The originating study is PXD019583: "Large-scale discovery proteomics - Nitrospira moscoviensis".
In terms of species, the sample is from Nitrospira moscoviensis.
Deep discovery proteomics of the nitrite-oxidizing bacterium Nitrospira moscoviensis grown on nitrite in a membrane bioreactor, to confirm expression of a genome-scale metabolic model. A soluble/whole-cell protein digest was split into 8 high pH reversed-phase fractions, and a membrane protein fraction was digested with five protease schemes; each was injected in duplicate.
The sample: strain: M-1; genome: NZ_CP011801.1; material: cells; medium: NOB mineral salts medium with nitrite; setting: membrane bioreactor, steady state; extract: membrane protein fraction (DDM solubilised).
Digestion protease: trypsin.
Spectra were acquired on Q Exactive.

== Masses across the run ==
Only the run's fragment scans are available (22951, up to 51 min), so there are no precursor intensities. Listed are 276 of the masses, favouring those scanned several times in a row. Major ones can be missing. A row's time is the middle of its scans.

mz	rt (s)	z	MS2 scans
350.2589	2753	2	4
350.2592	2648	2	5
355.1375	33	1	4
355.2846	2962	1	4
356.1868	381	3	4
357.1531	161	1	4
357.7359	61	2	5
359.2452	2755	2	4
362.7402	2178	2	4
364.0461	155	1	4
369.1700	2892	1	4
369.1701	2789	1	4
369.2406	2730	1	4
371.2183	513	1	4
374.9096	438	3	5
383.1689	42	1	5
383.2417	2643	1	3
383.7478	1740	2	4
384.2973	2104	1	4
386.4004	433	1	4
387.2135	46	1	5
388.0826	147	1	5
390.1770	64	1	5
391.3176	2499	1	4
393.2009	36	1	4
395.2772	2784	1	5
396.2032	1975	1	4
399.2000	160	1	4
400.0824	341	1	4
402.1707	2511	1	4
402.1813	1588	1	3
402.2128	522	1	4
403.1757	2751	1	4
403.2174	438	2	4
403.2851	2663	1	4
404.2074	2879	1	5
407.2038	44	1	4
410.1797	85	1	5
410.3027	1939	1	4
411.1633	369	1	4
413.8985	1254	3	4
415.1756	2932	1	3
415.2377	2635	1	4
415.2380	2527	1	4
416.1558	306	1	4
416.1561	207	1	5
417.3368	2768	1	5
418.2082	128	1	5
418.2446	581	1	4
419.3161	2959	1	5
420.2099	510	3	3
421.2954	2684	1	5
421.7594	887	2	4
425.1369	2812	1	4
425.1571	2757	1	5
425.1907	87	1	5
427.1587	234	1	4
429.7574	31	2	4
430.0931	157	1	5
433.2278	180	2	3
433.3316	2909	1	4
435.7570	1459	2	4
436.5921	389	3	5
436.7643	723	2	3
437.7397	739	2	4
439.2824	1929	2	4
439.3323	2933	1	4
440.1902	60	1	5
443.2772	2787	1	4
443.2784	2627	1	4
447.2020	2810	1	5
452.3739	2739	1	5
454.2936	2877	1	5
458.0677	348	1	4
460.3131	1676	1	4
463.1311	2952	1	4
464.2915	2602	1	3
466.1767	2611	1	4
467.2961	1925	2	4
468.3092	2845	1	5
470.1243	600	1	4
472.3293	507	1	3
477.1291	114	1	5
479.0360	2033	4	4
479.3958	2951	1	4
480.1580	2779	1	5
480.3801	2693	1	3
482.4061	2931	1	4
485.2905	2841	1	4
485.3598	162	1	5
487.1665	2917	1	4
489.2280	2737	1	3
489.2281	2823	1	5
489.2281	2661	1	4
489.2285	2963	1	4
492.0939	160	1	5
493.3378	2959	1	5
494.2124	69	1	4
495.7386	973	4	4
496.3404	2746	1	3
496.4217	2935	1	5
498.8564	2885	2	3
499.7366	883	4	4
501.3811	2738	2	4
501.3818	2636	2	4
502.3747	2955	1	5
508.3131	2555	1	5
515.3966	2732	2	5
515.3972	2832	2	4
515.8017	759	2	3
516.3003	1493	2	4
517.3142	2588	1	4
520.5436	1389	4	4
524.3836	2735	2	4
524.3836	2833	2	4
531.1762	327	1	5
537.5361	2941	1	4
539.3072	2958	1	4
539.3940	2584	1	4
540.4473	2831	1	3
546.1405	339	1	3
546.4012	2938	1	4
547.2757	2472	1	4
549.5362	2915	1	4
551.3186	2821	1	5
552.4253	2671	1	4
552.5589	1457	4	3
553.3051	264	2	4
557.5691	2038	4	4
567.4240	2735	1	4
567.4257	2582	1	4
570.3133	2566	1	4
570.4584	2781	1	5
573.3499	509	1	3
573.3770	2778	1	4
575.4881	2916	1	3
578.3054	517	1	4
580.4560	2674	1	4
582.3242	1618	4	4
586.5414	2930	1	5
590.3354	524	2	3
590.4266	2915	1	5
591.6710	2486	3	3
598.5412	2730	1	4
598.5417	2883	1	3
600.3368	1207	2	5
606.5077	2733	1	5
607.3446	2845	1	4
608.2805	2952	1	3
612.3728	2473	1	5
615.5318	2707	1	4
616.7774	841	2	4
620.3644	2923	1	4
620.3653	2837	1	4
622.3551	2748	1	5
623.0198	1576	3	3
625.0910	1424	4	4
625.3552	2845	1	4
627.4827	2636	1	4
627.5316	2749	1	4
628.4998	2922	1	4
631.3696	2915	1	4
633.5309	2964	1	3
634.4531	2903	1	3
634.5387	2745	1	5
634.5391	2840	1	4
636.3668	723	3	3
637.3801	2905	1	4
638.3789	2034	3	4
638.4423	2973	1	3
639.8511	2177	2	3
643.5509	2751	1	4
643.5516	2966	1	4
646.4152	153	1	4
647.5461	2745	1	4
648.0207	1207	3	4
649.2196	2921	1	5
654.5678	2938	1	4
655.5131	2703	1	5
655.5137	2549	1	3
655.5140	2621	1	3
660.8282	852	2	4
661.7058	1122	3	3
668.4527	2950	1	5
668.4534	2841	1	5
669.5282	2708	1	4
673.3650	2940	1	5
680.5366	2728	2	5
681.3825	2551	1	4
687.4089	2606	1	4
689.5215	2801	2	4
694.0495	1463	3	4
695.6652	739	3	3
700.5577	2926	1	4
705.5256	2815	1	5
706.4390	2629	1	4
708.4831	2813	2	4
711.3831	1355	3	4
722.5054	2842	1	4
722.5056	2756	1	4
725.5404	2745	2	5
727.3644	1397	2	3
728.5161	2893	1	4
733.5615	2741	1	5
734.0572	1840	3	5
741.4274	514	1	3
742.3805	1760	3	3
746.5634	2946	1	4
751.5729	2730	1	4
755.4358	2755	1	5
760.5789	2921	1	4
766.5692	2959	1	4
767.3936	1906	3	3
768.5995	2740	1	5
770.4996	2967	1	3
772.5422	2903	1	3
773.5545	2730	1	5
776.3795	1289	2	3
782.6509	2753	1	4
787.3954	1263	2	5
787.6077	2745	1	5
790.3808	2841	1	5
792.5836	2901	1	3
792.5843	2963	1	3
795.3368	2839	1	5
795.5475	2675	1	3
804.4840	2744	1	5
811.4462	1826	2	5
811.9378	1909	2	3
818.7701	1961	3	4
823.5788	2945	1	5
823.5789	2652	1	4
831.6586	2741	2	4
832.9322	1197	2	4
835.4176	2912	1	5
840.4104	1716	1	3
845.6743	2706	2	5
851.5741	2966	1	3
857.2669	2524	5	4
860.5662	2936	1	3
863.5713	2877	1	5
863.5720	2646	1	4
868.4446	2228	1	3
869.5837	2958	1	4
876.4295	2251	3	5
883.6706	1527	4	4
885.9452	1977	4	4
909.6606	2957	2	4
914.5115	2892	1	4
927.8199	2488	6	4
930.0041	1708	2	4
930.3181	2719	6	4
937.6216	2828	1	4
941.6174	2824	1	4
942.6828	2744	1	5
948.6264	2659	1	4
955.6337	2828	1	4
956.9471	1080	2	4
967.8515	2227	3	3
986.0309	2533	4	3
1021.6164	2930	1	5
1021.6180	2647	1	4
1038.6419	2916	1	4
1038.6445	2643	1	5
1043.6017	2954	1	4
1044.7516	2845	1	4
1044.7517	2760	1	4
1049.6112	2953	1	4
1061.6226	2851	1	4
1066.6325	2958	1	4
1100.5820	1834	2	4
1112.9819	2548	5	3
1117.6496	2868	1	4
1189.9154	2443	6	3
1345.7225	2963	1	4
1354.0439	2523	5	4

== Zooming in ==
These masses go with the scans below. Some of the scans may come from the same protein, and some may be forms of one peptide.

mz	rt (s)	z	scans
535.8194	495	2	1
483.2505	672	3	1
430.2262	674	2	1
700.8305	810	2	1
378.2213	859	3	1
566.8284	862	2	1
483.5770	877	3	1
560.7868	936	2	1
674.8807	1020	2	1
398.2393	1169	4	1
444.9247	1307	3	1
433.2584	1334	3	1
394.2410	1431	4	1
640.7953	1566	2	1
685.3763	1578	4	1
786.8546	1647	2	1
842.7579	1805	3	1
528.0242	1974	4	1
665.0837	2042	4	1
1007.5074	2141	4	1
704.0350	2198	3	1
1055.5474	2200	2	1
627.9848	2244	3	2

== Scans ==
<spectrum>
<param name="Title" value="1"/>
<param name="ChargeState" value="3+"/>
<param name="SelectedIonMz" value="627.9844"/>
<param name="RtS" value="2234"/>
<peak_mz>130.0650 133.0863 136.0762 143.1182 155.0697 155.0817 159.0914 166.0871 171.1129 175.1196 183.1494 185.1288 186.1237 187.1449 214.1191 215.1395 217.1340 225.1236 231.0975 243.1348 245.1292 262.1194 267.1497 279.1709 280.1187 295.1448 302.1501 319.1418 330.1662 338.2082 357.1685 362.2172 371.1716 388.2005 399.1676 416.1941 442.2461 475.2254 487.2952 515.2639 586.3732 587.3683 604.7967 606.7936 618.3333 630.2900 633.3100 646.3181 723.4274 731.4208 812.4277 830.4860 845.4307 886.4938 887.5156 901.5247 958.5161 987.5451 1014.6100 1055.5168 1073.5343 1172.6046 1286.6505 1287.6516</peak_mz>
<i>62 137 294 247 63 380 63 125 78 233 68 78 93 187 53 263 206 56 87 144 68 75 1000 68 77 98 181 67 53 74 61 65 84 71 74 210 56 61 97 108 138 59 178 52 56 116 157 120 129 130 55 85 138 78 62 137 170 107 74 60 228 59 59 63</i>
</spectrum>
Putative peptide: FFPGFNVDLGRDHTLF - very high, 99%
Protein: Large ribosomal subunit protein bL27 (rpmA, A0A0K2G8Y6)
Peak annotations:
166.09,y1
279.17,y2
845.43,y7
958.52,y8
1073.53,y9
1172.60,y10
1286.65,y11
295.14,b2
1055.52,y9-H2O
267.15,a2
302.15,int(FPG)
319.14,int(GFN)
416.19,int(PGFN)
515.26,int(PGFNV)
630.29,int(PGFNVD)
1287.65,y11 iso1

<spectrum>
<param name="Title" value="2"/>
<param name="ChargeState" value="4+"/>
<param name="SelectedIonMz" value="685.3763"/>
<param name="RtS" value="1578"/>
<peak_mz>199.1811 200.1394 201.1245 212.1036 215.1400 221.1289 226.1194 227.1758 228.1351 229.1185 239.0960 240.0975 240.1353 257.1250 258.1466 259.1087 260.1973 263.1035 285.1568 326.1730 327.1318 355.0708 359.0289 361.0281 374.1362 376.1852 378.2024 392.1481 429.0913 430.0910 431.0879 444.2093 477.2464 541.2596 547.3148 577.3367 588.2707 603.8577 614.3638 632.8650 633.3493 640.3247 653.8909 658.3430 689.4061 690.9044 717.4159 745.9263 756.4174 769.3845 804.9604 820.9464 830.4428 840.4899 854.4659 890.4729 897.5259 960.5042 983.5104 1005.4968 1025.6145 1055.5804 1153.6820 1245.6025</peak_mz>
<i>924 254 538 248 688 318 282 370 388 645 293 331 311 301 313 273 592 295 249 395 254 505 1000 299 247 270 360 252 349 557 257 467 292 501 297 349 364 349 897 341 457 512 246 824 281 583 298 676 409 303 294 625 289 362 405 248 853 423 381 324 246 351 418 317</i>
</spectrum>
Putative peptide: TLKEGEPVEFDIVQGAKGPQAANVLK - very high, 99%
Protein: DNA-binding transcriptional repressor (cspE, A0A0K2GBE9)
Peak annotations:
260.20,y2
840.49,y8
897.53,y9
1025.61,y10
1153.68,y12
577.34,y12^2
690.90,y14^2
804.96,y16^2
756.42,y22^3
215.14,b2
658.34,b6
378.20,b7^2
854.47,b8
983.51,b9
1245.60,b11
632.87,y13-NH3^2
640.32,b6-H2O
257.13,int(QGA)
285.16,int(VQG)
326.17,int(EPV)
374.14,int(EFD-H2O)
376.19,int(VEF)
392.15,int(EFD)
444.21,int(KEGE)
588.27,int(PVEFD)

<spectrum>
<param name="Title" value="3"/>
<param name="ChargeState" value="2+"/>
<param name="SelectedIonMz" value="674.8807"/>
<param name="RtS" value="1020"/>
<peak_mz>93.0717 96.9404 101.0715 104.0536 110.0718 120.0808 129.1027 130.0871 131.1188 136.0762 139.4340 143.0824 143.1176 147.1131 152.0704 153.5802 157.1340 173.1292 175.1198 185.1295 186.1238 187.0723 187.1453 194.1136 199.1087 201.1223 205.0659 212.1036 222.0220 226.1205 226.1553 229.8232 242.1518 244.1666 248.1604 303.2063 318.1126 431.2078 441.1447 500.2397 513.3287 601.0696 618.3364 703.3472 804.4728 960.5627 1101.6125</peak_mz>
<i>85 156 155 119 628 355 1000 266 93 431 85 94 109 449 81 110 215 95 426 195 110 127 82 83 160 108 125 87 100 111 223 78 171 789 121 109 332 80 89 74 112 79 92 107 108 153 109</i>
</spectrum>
Putative peptide: LAGM[Oxidation]GVSIDKLTK - very high, 99%
Protein: Adenosylhomocysteinase (ahcY, A0A0K2G8F8)
Peak annotations:
147.11,y1
248.16,y2
804.47,y7
960.56,y9
618.34,y12^2
185.13,b2
242.15,b3
1101.61,b11
129.10,y1-H2O
130.09,y1-NH3
157.13,a2
104.05,immonium M

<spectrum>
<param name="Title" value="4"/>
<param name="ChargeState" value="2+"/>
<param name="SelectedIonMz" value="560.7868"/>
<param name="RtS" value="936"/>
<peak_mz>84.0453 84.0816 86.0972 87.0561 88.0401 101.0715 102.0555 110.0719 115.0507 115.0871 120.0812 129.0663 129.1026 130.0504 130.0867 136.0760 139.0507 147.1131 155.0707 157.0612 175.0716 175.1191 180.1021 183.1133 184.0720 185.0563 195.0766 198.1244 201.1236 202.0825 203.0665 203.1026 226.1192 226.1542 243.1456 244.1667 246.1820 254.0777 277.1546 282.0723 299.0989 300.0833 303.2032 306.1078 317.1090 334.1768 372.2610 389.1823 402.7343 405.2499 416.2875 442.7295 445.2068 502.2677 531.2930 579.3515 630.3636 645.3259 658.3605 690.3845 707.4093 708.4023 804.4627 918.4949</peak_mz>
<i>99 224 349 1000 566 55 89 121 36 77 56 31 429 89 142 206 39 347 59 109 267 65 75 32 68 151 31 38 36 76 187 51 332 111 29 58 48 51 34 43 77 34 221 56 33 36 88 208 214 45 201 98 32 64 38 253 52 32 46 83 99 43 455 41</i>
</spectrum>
Putative peptide: DSNPQYLGVK - very high, 99%
Protein: Large ribosomal subunit protein bL27 (rpmA, A0A0K2G8Y6)
Peak annotations:
147.11,y1
246.18,y2
303.20,y3
416.29,y4
579.35,y5
707.41,y6
804.46,y7
402.73,y7^2
203.07,b2
317.11,b3
129.10,y1-H2O
130.09,y1-NH3
690.38,y6-NH3
185.06,b2-H2O
299.10,b3-H2O
300.08,b3-NH3
88.04,a1
175.07,a2
184.07,int(SN-H2O)
198.12,int(PQ-CO)
202.08,int(SN)
226.12,int(PQ)
277.15,int(YL)
334.18,int(YLG)
389.18,int(PQY)
502.27,int(PQYL)
658.36,int(PQYLGV)
84.05,immonium Q-NH3
84.08,immonium K-NH3
86.10,immonium L/I
87.06,immonium N
101.07,immonium Q
136.08,immonium Y

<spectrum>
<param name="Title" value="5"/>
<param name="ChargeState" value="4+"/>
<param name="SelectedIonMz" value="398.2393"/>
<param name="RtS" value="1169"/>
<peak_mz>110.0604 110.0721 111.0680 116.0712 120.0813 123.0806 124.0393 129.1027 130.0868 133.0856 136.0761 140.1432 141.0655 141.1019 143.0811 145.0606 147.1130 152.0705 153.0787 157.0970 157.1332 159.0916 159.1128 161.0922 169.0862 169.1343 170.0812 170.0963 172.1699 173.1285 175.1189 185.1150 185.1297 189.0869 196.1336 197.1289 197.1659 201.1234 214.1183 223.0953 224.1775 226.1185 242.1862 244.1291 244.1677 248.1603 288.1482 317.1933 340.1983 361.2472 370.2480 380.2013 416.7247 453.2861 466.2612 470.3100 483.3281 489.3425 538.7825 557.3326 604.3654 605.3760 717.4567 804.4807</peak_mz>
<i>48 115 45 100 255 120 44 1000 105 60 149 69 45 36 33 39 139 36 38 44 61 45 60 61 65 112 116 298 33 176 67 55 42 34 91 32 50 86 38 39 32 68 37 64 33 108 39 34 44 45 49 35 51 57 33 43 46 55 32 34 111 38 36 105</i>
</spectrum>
Against scan 3, the neutral mass is about 241.18 Da heavier. Recurring here: scan 3's y1, y2 and y7. Moved by the same mass: that scan's b3 to 483.33 (b5 here).
Putative peptide: LKLAGM[Oxidation]GVSIDKLTK - very high, 99%
Protein: Adenosylhomocysteinase (ahcY, A0A0K2G8F8)
Peak annotations:
147.11,y1
248.16,y2
361.25,y3
489.34,y4
604.37,y5
717.46,y6
804.48,y7
242.19,b2
483.33,b5
129.10,y1-H2O
130.09,y1-NH3
116.07,y2-NH3^2
224.18,b2-H2O
169.13,b3-H2O^2

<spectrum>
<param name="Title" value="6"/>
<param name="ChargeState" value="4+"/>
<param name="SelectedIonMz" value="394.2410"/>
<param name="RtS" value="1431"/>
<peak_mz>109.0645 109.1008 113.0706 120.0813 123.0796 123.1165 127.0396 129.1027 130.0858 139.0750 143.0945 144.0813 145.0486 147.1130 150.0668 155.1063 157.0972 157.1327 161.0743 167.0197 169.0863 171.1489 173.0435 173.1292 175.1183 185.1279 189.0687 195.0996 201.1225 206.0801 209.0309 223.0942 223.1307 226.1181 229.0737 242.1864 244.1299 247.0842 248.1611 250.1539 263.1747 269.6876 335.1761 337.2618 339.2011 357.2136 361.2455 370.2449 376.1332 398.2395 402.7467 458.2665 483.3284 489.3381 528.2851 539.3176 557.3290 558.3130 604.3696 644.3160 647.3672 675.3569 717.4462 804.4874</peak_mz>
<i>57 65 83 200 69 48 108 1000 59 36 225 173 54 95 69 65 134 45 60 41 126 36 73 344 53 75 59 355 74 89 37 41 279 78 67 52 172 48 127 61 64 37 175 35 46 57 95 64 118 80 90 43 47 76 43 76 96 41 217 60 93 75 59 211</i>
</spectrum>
Relative to scan 5, this peptide measures about 15.99 Da lighter. Recurring here: that scan's b5, y1, y2, y3, y4, y5, y6 and y7.
Putative peptide: LKLAGMGVSIDKLTK - very high, 99%
Protein: Adenosylhomocysteinase (ahcY, A0A0K2G8F8)
Peak annotations:
147.11,y1
248.16,y2
361.25,y3
489.34,y4
604.37,y5
717.45,y6
804.49,y7
402.75,y7^2
242.19,b2
483.33,b5
129.10,y1-H2O
130.09,y1-NH3
337.26,b3-H2O

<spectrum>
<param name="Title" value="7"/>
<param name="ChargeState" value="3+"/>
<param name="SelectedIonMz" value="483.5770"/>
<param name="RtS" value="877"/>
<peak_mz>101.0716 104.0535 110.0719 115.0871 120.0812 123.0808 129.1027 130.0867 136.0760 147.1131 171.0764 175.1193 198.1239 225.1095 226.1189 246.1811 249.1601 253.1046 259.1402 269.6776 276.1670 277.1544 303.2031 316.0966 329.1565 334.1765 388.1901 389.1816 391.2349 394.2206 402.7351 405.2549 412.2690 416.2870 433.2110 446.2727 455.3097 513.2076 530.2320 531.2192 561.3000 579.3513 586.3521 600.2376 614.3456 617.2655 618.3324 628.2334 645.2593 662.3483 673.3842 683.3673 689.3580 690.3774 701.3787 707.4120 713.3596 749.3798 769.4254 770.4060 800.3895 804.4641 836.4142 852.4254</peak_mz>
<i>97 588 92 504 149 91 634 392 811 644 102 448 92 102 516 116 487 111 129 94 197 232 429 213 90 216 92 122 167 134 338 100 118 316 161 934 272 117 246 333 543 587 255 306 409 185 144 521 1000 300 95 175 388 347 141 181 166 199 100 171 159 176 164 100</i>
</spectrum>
Relative to scan 4, this peptide measures about 328.15 Da heavier. The peaks in common include that scan's y1, y2, y3, y4, y5, y6, y7 and y7^2. Moved by the same mass: that scan's b2 to 531.22 (b5 here), b3 to 645.26 (b6 here).
Putative peptide: N[Deamidated]GRDSNPQYLGVK - high, 90%
Protein: Large ribosomal subunit protein bL27 (rpmA, A0A0K2G8Y6)
Peak annotations:
147.11,y1
246.18,y2
303.20,y3
416.29,y4
579.35,y5
707.41,y6
804.46,y7
402.74,y7^2
329.16,b3
531.22,b5
645.26,b6
129.10,y1-H2O
130.09,y1-NH3
690.38,y6-NH3
394.22,y7-NH3^2
513.21,b5-H2O
628.23,b6-NH3
617.27,a6
334.18,int(YLG)
389.18,int(PQY)
101.07,immonium Q
136.08,immonium Y

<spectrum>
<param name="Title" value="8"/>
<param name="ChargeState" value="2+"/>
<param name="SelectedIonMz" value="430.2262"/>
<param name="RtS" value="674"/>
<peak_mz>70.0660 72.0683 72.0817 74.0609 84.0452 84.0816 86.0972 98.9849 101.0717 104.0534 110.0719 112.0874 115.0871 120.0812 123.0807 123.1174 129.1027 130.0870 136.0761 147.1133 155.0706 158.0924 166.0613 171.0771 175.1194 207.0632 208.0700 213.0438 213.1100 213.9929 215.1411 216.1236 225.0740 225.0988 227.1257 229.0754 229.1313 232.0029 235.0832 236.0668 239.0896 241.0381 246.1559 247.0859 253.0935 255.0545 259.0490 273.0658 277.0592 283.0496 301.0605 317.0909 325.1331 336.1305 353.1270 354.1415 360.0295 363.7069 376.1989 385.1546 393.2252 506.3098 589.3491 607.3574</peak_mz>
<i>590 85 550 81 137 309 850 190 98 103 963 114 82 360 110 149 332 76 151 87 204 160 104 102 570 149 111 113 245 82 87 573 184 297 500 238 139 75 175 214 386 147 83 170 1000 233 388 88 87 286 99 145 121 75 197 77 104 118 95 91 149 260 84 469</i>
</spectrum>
Putative peptide: DHTLFAR - very high, 99%
Protein: Large ribosomal subunit protein bL27 (rpmA, A0A0K2G8Y6)
Peak annotations:
175.12,y1
246.16,y2
393.23,y3
506.31,y4
607.36,y5
253.09,b2
354.14,b3
158.09,y1-NH3
229.13,y2-NH3
376.20,y3-NH3
589.35,y5-H2O
363.71,y6-H2O^2
235.08,b2-H2O
336.13,b3-H2O
225.10,a2
215.14,int(TL)
74.06,immonium T
86.10,immonium L/I
110.07,immonium H
112.09,immonium R-NH3
120.08,immonium F

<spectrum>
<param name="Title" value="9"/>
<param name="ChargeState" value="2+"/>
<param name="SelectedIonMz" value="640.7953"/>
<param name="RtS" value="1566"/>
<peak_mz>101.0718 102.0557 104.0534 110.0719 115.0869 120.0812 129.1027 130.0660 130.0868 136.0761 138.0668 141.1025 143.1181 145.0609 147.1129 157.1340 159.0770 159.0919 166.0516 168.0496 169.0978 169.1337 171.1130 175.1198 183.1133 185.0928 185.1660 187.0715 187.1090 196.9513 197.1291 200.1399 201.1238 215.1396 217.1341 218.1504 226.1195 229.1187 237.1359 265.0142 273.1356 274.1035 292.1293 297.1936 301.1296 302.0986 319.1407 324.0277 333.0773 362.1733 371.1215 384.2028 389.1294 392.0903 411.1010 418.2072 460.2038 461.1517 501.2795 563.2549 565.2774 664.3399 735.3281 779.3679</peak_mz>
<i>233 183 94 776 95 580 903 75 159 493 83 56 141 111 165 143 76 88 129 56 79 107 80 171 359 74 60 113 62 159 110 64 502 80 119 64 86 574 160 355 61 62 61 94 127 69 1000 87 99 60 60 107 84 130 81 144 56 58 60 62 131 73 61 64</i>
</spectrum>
Putative peptide: LDSGEDVFVHY - very high, 99%
Protein: DNA-binding transcriptional repressor (cspE, A0A0K2GBE9)
Peak annotations:
319.14,y2
418.21,y3
565.28,y4
664.34,y5
779.37,y6
229.12,b2
301.13,y2-H2O
201.12,a2
274.10,int(SGE)
302.10,int(GED)
362.17,int(DVF)
384.20,int(FVH)
389.13,int(DSGE)
102.06,immonium E
110.07,immonium H
120.08,immonium F
136.08,immonium Y

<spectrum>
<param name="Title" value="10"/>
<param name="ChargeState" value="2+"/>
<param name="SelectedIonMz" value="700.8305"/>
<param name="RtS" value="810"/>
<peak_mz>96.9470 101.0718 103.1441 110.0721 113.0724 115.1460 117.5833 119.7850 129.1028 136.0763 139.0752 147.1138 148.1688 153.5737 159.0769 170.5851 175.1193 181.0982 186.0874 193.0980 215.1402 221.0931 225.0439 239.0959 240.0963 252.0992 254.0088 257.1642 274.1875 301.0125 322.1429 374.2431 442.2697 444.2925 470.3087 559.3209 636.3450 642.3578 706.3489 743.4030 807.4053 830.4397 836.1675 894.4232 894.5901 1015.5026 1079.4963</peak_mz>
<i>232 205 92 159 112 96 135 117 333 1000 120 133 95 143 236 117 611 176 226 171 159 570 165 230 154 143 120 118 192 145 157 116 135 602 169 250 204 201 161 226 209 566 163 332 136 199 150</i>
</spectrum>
Putative peptide: YGTGQSTM[Oxidation]DGIVR - very high, 99%
Protein: Adenosylhomocysteinase (ahcY, A0A0K2G8F8)
Peak annotations:
175.12,y1
274.19,y2
444.29,y4
559.32,y5
706.35,y6
807.41,y7
894.42,y8
221.09,b2
322.14,b3
257.16,y2-NH3
642.36,y6-CH4SO
743.40,y7-CH4SO
830.44,y8-CH4SO
193.10,a2
159.08,int(GT)
186.09,int(GQ)
101.07,immonium Q
136.08,immonium Y

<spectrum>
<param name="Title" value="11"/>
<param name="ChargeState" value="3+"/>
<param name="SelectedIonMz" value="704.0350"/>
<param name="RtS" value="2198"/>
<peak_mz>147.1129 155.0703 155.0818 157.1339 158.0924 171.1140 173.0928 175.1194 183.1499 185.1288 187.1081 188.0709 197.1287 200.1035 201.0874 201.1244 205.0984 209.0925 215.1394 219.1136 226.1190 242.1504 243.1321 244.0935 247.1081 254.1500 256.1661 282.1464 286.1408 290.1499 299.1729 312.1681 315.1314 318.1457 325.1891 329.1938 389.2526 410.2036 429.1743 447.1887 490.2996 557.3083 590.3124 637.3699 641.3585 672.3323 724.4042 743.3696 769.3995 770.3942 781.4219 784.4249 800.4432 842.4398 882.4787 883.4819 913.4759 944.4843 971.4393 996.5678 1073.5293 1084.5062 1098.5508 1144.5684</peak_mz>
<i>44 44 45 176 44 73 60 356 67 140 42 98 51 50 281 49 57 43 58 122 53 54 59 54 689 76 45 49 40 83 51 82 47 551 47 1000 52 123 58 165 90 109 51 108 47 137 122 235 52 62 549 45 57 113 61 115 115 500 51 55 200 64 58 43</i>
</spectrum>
Putative peptide: AIAESLAQAGADVAVADLDPGR - very high, 99%
Protein: 3-oxoacyl-[acyl-carrier-protein] reductase (fabG, A0A0K2G836)
Peak annotations:
175.12,y1
329.19,y3
557.31,y5
672.33,y6
743.37,y7
842.44,y8
913.48,y9
185.13,b2
256.17,b3
784.42,b8
1098.55,b12
158.09,y1-NH3
312.17,y3-NH3
157.13,a2
200.10,int(AGA)
242.15,int(AVA)
244.09,int(GAD)
286.14,int(ADV)
315.13,int(AGAD)

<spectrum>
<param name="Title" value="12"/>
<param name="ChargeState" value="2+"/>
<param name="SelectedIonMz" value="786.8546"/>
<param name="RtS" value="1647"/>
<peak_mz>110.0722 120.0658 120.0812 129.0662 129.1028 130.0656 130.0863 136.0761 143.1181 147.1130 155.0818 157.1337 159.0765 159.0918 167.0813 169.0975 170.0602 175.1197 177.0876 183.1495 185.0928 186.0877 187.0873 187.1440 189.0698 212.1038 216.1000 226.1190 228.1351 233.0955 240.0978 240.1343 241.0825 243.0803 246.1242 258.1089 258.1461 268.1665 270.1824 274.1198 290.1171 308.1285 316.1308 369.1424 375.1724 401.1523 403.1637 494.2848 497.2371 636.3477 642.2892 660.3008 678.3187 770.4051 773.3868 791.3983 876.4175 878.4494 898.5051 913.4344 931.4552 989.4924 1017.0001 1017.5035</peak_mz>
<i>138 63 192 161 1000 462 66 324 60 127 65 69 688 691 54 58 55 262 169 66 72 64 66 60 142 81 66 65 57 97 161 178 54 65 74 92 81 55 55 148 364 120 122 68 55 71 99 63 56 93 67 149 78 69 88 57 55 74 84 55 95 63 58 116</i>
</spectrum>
Putative peptide: EQEKYLASWEMGT via the M+1 peak - high, 90%
Protein: Adenosylhomocysteinase (ahcY, A0A0K2G8F8)
Peak annotations:
120.07,y1
177.09,y2
308.13,y3
258.11,b2
678.32,b5
791.40,b6
159.08,y2-H2O
290.12,y3-H2O
240.10,b2-H2O
241.08,b2-NH3
369.14,b3-H2O
497.24,b4-H2O
660.30,b5-H2O
773.39,b6-H2O
931.46,b8-H2O
403.16,int(SWE)
136.08,immonium Y
159.09,immonium W

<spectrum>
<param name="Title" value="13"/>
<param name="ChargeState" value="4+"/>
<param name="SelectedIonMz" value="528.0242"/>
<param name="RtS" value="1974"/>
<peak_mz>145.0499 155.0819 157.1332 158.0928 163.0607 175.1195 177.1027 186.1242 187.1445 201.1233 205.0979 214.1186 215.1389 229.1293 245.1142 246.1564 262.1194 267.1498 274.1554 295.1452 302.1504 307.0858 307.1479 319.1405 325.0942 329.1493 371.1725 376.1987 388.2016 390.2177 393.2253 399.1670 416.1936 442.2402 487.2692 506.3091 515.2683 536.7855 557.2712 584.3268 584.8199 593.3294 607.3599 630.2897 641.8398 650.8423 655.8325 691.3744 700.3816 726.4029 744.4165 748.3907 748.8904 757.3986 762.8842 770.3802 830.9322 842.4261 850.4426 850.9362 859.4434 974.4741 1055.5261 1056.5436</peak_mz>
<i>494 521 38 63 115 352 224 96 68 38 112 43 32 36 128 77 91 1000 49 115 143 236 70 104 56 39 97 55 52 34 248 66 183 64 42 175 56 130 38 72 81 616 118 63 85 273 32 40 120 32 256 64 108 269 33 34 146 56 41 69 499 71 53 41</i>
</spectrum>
Compared with scan 1, the neutral mass is about 227.14 Da heavier. Shared peaks include that scan's b2. Moved by the same mass: that scan's y1 to 393.23 (y3 here), y2 to 506.31 (y4 here).
Putative peptide: FFPGFNVDLGRDHTLFAR - very high, 99%
Protein: Large ribosomal subunit protein bL27 (rpmA, A0A0K2G8Y6)
Peak annotations:
175.12,y1
246.16,y2
393.23,y3
506.31,y4
607.36,y5
744.42,y6
859.44,y7
536.79,y9^2
593.33,y10^2
650.84,y11^2
700.38,y12^2
757.40,y13^2
830.93,y14^2
295.15,b2
158.09,y1-NH3
229.13,y2-NH3
376.20,y3-NH3
726.40,y6-H2O
584.33,y10-H2O^2
584.82,y10-NH3^2
641.84,y11-H2O^2
691.37,y12-H2O^2
748.39,y13-H2O^2
748.89,y13-NH3^2
850.44,y15-H2O^2
850.94,y15-NH3^2
267.15,a2
155.08,int(PG)
177.10,int(GF-CO)
186.12,int(NV-CO)
187.14,int(TL-CO)
205.10,int(GF)
214.12,int(NV)
215.14,int(TL)
262.12,int(FN)
302.15,int(FPG)
319.14,int(GFN)
416.19,int(PGFN)
442.24,int(DLGR)
630.29,int(PGFNVD)

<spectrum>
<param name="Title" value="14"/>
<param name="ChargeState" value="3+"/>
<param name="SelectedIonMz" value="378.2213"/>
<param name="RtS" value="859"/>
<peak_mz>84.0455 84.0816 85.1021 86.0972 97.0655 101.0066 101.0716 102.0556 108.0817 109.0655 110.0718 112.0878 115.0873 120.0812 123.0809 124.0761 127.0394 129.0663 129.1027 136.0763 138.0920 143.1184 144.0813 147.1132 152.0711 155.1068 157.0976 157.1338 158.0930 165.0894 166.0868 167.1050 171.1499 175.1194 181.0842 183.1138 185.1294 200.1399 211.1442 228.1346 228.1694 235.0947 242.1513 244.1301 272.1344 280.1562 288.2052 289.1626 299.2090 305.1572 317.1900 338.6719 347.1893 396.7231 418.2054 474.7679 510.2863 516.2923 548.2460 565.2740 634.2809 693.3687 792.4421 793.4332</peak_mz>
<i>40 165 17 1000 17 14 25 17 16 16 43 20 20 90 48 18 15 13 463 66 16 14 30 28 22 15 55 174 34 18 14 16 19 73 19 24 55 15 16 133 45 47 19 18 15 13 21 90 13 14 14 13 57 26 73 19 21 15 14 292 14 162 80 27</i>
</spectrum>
Putative peptide: IAGVVKFEGGR - very high, 99%
Protein: Large ribosomal subunit protein bL27 (rpmA, A0A0K2G8Y6)
Peak annotations:
175.12,y1
289.16,y3
418.21,y4
565.27,y5
693.37,y6
347.19,y6^2
792.44,y7
396.72,y7^2
474.77,y9^2
510.29,y10^2
185.13,b2
242.15,b3
158.09,y1-NH3
272.13,y3-NH3
548.25,y5-NH3
338.67,y6-NH3^2
157.13,a2
101.07,int(AG-CO)
129.07,int(AG)
129.10,int(GV-CO)
157.10,int(GV)
228.13,int(AGV)
228.17,int(VK)
84.05,immonium E-H2O
84.08,immonium K-NH3
86.10,immonium L/I
102.06,immonium E
112.09,immonium R-NH3
120.08,immonium F

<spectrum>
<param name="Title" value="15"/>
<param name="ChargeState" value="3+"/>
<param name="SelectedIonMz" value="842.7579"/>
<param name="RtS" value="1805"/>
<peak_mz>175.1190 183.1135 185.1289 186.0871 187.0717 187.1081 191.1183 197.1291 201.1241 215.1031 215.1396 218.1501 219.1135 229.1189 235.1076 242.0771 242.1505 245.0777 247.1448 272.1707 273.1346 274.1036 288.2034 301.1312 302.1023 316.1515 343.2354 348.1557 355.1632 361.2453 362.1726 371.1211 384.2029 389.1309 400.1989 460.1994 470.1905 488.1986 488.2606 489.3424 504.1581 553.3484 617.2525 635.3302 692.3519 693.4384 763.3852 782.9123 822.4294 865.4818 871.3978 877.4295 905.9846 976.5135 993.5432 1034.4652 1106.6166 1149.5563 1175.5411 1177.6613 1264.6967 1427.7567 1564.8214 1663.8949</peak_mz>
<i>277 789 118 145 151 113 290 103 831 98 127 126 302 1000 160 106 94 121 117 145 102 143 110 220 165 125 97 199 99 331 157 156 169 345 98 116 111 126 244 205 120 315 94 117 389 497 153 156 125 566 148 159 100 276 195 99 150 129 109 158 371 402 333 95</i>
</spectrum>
Compared with scan 9, the neutral mass is about 1245.68 Da heavier. Recurring here: that scan's b2. Shifted by that mass: scan 9's y2 to 1564.82 (y14 here), y3 to 1663.89 (y15 here).
Putative peptide: LDSGEDVFVHYSALQGDGFKTLK - very high, 98%
Protein: DNA-binding transcriptional repressor (cspE, A0A0K2GBE9)
Peak annotations:
361.25,y3
489.34,y4
693.44,y6
865.48,y8
993.54,y9
1106.62,y10
1177.66,y11
1264.70,y12
1427.76,y13
1564.82,y14
782.91,y14^2
1663.89,y15
905.98,y16^2
229.12,b2
316.15,b3
617.25,b6
343.24,y3-H2O
976.51,y9-NH3
355.16,b4-H2O
201.12,a2
185.13,int(AL)
186.09,int(QG)
187.07,int(GE)
187.11,int(DV-CO)
197.13,int(TL-H2O)
215.10,int(DV)
215.14,int(TL)
242.15,int(LQ)
245.08,int(ED)
247.14,int(VF)
273.13,int(HY-CO)
274.10,int(SGE)
301.13,int(HY)
302.10,int(GED)
362.17,int(DVF)
384.20,int(FVH)
389.13,int(DSGE)
400.20,int(VHY)

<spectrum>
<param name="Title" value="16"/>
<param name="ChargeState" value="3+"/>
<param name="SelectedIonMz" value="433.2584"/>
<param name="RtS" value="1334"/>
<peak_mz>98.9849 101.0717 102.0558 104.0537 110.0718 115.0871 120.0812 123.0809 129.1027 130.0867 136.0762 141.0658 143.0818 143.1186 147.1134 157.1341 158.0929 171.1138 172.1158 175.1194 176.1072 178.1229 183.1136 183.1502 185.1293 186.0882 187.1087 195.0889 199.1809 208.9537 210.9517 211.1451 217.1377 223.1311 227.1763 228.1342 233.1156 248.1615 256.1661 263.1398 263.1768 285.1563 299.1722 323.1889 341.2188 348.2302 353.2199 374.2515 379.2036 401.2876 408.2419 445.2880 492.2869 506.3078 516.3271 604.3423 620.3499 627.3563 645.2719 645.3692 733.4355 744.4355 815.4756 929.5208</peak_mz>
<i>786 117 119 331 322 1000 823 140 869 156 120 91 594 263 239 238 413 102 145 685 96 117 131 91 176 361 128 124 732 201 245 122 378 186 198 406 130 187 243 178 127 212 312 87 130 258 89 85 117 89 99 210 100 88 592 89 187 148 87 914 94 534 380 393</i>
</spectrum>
Putative peptide: AALINAVEAAAKR - very high, 99%
Protein: Pyrroline-5-carboxylate reductase (proC, A0A0K2G8X8)
Peak annotations:
175.12,y1
374.25,y3
445.29,y4
516.33,y5
645.37,y6
323.19,y6^2
744.44,y7
815.48,y8
408.24,y8^2
929.52,y9
143.08,b2
256.17,b3
158.09,y1-NH3
627.36,y6-H2O
115.09,a2
285.16,int(NAV)
299.17,int(INA)
341.22,int(LIN)
102.06,immonium E

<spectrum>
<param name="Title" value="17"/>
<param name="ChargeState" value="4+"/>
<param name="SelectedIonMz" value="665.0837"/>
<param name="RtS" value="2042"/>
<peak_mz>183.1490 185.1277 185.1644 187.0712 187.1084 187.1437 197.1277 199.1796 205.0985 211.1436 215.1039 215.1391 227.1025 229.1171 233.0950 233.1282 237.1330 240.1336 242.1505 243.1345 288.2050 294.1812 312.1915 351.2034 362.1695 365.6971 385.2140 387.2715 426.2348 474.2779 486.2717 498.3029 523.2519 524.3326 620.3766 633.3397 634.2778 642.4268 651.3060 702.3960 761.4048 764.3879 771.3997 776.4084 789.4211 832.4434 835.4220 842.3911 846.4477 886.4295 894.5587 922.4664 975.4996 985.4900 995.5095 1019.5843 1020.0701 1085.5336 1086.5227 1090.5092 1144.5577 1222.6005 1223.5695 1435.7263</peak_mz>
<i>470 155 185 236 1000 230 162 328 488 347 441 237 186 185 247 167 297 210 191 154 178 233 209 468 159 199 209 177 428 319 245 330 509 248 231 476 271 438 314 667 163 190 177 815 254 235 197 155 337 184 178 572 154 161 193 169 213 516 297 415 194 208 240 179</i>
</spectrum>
Putative peptide: GFIRLDSGEDVFVHYSALQGDGFK - very high, 99%
Protein: DNA-binding transcriptional repressor (cspE, A0A0K2GBE9)
Peak annotations:
294.18,y2
351.20,y3
523.25,y5
651.31,y6
764.39,y7
835.42,y8
922.47,y9
1085.53,y10
1222.60,y11
205.10,b2
474.28,b4
702.40,b6
789.42,b7
846.45,b8
975.50,b9
1090.51,b10
1435.73,b13
634.28,y6-NH3
771.40,b7-H2O
362.17,int(DVF)
498.30,int(IRLD)

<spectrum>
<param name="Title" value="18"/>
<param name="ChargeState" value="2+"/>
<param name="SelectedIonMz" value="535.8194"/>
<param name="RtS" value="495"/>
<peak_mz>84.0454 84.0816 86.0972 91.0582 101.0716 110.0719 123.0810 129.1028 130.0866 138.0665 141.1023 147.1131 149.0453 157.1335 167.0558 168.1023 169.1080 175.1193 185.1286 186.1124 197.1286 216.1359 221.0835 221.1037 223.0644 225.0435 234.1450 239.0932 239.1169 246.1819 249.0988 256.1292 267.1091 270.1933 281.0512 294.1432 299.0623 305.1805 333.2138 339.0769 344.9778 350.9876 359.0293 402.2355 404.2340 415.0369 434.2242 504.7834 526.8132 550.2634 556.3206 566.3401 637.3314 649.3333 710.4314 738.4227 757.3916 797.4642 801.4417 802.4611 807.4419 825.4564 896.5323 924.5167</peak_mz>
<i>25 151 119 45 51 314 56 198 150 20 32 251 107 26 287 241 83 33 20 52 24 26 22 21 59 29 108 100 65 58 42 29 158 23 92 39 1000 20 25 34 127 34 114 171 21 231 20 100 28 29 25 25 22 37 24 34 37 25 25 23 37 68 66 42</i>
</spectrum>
Putative peptide: RIPQATASVK - very high, 99%
Protein: D-3-phosphoglycerate dehydrogenase (serA, A0A0K2GHQ9)
Peak annotations:
147.11,y1
246.18,y2
333.21,y3
801.44,y8
270.19,b2
566.34,b5
738.42,b7
825.46,b8
924.52,b9
129.10,y1-H2O
130.09,y1-NH3
896.53,y9-H2O
807.44,b8-H2O
404.23,b8-H2O^2
710.43,a7
797.46,a8
526.81,precursor-H2O^2
84.05,immonium Q-NH3
84.08,immonium K-NH3
86.10,immonium L/I
101.07,immonium Q

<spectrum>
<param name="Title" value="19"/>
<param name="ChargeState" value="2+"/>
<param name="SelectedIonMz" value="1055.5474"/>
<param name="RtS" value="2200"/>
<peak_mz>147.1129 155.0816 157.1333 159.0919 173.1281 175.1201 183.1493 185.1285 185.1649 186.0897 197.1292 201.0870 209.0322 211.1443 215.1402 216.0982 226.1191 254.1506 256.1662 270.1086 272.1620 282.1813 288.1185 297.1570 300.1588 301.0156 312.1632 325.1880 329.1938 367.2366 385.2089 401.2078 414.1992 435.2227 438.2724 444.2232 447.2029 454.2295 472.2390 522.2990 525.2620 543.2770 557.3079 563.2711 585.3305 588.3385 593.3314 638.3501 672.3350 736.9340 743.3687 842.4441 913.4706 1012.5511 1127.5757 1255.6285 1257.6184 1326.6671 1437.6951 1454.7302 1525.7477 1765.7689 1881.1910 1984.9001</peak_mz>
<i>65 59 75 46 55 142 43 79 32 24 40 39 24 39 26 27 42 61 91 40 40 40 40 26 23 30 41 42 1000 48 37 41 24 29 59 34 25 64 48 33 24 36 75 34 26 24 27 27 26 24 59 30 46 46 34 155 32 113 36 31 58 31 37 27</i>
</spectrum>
The same neutral mass as scan 11, in a different charge state and at about the same time. The peaks in common include that scan's b3, y1, y3, y5, y6, y7, y8 and y9.
Putative peptide: AIAESLAQAGADVAVADLDPGR - very high, 99%
Protein: 3-oxoacyl-[acyl-carrier-protein] reductase (fabG, A0A0K2G836)
Peak annotations:
175.12,y1
329.19,y3
444.22,y4
557.31,y5
672.34,y6
743.37,y7
842.44,y8
913.47,y9
1012.55,y10
1127.58,y11
1255.63,y13
1326.67,y14
1454.73,y15
1525.75,y16
185.13,b2
256.17,b3
385.21,b4
472.24,b5
585.33,b6
312.16,y3-NH3
1437.70,y15-NH3
454.23,b5-H2O
638.35,b7-H2O
157.13,a2
155.08,int(PG)
201.09,int(AE)
254.15,int(SLA-H2O)
270.11,int(DPG)
272.16,int(SLA)
288.12,int(AES)
300.16,int(ADL)

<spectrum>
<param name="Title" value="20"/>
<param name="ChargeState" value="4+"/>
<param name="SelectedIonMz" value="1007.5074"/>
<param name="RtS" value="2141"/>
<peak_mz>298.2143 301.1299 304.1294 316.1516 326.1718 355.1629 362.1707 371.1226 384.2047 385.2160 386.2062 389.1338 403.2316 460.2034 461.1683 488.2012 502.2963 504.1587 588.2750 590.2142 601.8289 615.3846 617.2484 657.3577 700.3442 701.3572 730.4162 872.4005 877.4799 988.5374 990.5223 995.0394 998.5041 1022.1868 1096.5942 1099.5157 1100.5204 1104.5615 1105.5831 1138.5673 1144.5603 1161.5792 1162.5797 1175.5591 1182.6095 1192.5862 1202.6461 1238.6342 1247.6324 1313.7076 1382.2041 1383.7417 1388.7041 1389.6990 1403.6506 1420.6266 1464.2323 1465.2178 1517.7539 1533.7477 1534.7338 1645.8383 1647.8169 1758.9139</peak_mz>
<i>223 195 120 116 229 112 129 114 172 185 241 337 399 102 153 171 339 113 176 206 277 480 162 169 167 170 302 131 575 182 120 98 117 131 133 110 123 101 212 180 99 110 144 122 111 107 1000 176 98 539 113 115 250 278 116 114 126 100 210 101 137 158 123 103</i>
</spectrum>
Putative peptide: LDSGEDVFVHYSALQGDGFKTLKEGEPVEFDIVQGAK via the M+2 peak - very high, 98%
Protein: DNA-binding transcriptional repressor (cspE, A0A0K2GBE9)
Peak annotations:
403.23,y4
502.30,y5
615.38,y6
730.42,y7
877.48,y8
1105.58,y10
1202.65,y11
601.83,y11^2
1388.70,y13
1517.75,y14
1645.84,y15
1758.91,y16
1096.59,y20^2
1182.61,y22^2
1382.20,y26^2
316.15,b3
617.25,b6
1099.52,b10
1420.63,b13
1533.75,b14
386.21,y4-NH3
355.16,b4-H2O
1403.65,b26-NH3^2
301.13,int(HY)
326.17,int(EPV)
362.17,int(DVF)
384.20,int(FVH)
389.13,int(DSGE)
701.36,int(PVEFDI)
1100.52,b10 iso1
1389.70,y13 iso1

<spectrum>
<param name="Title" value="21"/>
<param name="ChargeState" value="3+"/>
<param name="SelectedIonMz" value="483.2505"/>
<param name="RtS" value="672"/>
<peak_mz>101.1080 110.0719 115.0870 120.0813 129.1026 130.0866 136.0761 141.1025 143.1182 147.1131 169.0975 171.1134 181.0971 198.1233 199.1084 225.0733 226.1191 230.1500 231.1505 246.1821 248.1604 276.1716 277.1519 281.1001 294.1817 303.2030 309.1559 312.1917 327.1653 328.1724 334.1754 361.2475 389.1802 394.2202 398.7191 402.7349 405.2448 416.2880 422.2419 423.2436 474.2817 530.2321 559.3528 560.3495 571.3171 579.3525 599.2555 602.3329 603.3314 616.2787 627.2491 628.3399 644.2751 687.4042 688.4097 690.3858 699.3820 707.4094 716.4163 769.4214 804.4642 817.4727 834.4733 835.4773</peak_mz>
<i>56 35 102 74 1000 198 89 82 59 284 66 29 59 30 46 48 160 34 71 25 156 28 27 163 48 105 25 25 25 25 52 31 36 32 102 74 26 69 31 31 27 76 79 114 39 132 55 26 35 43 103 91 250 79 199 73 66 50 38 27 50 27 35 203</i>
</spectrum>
Compared with scan 7, this peptide measures about 0.98 Da lighter. The peaks in common include scan 7's y1, y2, y3, y4, y5, y6, y7 and y7^2. Shifted by that mass: that scan's b3 to 328.17, b5 to 530.23, b6 to 644.28.
Putative peptide: NGRDSNPQYLGVK - very high, 99%
Protein: Large ribosomal subunit protein bL27 (rpmA, A0A0K2G8Y6)
Peak annotations:
147.11,y1
246.18,y2
303.20,y3
416.29,y4
579.35,y5
707.41,y6
804.46,y7
402.73,y7^2
328.17,b3
530.23,b5
644.28,b6
129.10,y1-H2O
130.09,y1-NH3
690.39,y6-NH3
394.22,y7-NH3^2
627.25,b6-NH3
616.28,a6
334.18,int(YLG)
389.18,int(PQY)
101.11,immonium K
136.08,immonium Y
Likely also present: KFGAPTITK, charge 2, m/z 481.79; its peaks: y2 248.16, b2 276.17, y3 361.25, b6 602.33, y7 687.40, y8 834.47

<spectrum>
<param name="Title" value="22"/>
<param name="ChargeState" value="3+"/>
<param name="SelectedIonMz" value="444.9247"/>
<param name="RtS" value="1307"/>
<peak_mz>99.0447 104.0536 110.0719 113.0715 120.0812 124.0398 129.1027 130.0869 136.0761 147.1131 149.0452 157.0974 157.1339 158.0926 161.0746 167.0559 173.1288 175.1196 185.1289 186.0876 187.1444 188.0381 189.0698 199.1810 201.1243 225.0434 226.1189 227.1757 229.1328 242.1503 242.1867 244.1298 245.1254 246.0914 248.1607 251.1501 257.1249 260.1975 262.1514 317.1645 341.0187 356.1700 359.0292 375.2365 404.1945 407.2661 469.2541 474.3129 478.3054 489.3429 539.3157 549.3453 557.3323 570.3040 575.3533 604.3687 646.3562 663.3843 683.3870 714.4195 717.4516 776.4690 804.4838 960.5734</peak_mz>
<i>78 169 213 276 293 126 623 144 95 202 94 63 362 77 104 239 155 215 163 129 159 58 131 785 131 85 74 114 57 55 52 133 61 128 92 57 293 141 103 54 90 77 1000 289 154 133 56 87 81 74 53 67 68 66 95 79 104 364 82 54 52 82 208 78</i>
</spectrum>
Compared with scan 3, this peptide measures about 15.99 Da lighter. The peaks in common include scan 3's b2, b3, y1, y2, y7 and y9.
Putative peptide: LAGMGVSIDKLTK - very high, 99%
Protein: Adenosylhomocysteinase (ahcY, A0A0K2G8F8)
Peak annotations:
147.11,y1
248.16,y2
489.34,y4
604.37,y5
717.45,y6
804.48,y7
960.57,y9
185.13,b2
242.15,b3
129.10,y1-H2O
130.09,y1-NH3
157.13,a2
104.05,immonium M

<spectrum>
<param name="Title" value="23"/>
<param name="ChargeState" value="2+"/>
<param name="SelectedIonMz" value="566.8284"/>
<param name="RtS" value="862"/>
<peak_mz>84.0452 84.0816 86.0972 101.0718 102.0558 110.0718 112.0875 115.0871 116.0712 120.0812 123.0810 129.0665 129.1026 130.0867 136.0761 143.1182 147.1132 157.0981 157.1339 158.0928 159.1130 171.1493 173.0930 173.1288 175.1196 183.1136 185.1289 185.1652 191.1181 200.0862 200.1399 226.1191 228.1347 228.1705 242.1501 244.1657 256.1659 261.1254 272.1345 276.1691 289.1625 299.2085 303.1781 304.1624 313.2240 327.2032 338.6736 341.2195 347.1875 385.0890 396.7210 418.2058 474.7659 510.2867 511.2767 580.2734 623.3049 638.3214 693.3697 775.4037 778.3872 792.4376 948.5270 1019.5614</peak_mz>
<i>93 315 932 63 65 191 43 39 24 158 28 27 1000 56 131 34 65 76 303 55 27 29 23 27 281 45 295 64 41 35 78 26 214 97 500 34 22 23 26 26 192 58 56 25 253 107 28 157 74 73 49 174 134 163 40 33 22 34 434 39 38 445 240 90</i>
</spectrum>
The same neutral mass as scan 14, at another charge and at about the same time. Recurring here: scan 14's y3, y4, y6, y6^2, y7, y7^2, y9^2 and y10^2.
Putative peptide: IAGVVKFEGGR - very high, 99%
Protein: Large ribosomal subunit protein bL27 (rpmA, A0A0K2G8Y6)
Peak annotations:
175.12,y1
289.16,y3
418.21,y4
693.37,y6
347.19,y6^2
792.44,y7
396.72,y7^2
948.53,y9
474.77,y9^2
1019.56,y10
510.29,y10^2
185.13,b2
242.15,b3
341.22,b4
158.09,y1-NH3
272.13,y3-NH3
338.67,y6-NH3^2
775.40,y7-NH3
157.13,a2
313.22,a4
101.07,int(AG-CO)
129.07,int(AG)
129.10,int(GV-CO)
157.10,int(GV)
228.13,int(AGV)
228.17,int(VK)
256.17,int(GVV)
276.17,int(KF)
327.20,int(AGVV)
84.05,immonium E-H2O
84.08,immonium K-NH3
86.10,immonium L/I
102.06,immonium E
112.09,immonium R-NH3
120.08,immonium F

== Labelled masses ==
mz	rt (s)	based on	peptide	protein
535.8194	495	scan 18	RIPQATASVK	serA
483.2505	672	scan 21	NGRDSNPQYLGVK	rpmA
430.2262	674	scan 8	DHTLFAR	rpmA
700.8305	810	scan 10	YGTGQSTM[Oxidation]DGIVR	ahcY
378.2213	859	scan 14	IAGVVKFEGGR	rpmA
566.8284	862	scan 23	IAGVVKFEGGR	rpmA
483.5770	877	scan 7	N[Deamidated]GRDSNPQYLGVK	rpmA
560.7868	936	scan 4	DSNPQYLGVK	rpmA
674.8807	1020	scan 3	LAGM[Oxidation]GVSIDKLTK	ahcY
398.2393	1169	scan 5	LKLAGM[Oxidation]GVSIDKLTK	ahcY
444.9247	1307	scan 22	LAGMGVSIDKLTK	ahcY
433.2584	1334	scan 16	AALINAVEAAAKR	proC
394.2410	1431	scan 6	LKLAGMGVSIDKLTK	ahcY
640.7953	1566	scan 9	LDSGEDVFVHY	cspE
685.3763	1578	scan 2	TLKEGEPVEFDIVQGAKGPQAANVLK	cspE
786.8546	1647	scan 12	EQEKYLASWEMGT via the M+1 peak	ahcY
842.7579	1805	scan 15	LDSGEDVFVHYSALQGDGFKTLK	cspE
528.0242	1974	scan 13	FFPGFNVDLGRDHTLFAR	rpmA
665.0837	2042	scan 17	GFIRLDSGEDVFVHYSALQGDGFK	cspE
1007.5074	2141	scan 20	LDSGEDVFVHYSALQGDGFKTLKEGEPVEFDIVQGAK via the M+2 peak	cspE
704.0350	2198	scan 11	AIAESLAQAGADVAVADLDPGR	fabG
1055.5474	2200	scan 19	AIAESLAQAGADVAVADLDPGR	fabG
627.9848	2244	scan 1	FFPGFNVDLGRDHTLF	rpmA

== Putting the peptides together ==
- Scans 1, 4, 7, 8, 13, 14, 21 and 23: 6 peptides of Large ribosomal subunit protein bL27 (rpmA, A0A0K2G8Y6). These scans cover residues 12-24 and 45-73 of its 87 residues.
- Scans 2, 9, 15, 17 and 20: 5 peptides of DNA-binding transcriptional repressor (cspE, A0A0K2GBE9). These scans cover residues 17-66 of its 72 residues.
- Scans 3, 5, 6, 10, 12 and 22: 4 peptides of Adenosylhomocysteinase (ahcY, A0A0K2G8F8). These scans cover residues 187-199 and 391-418 of its 418 residues.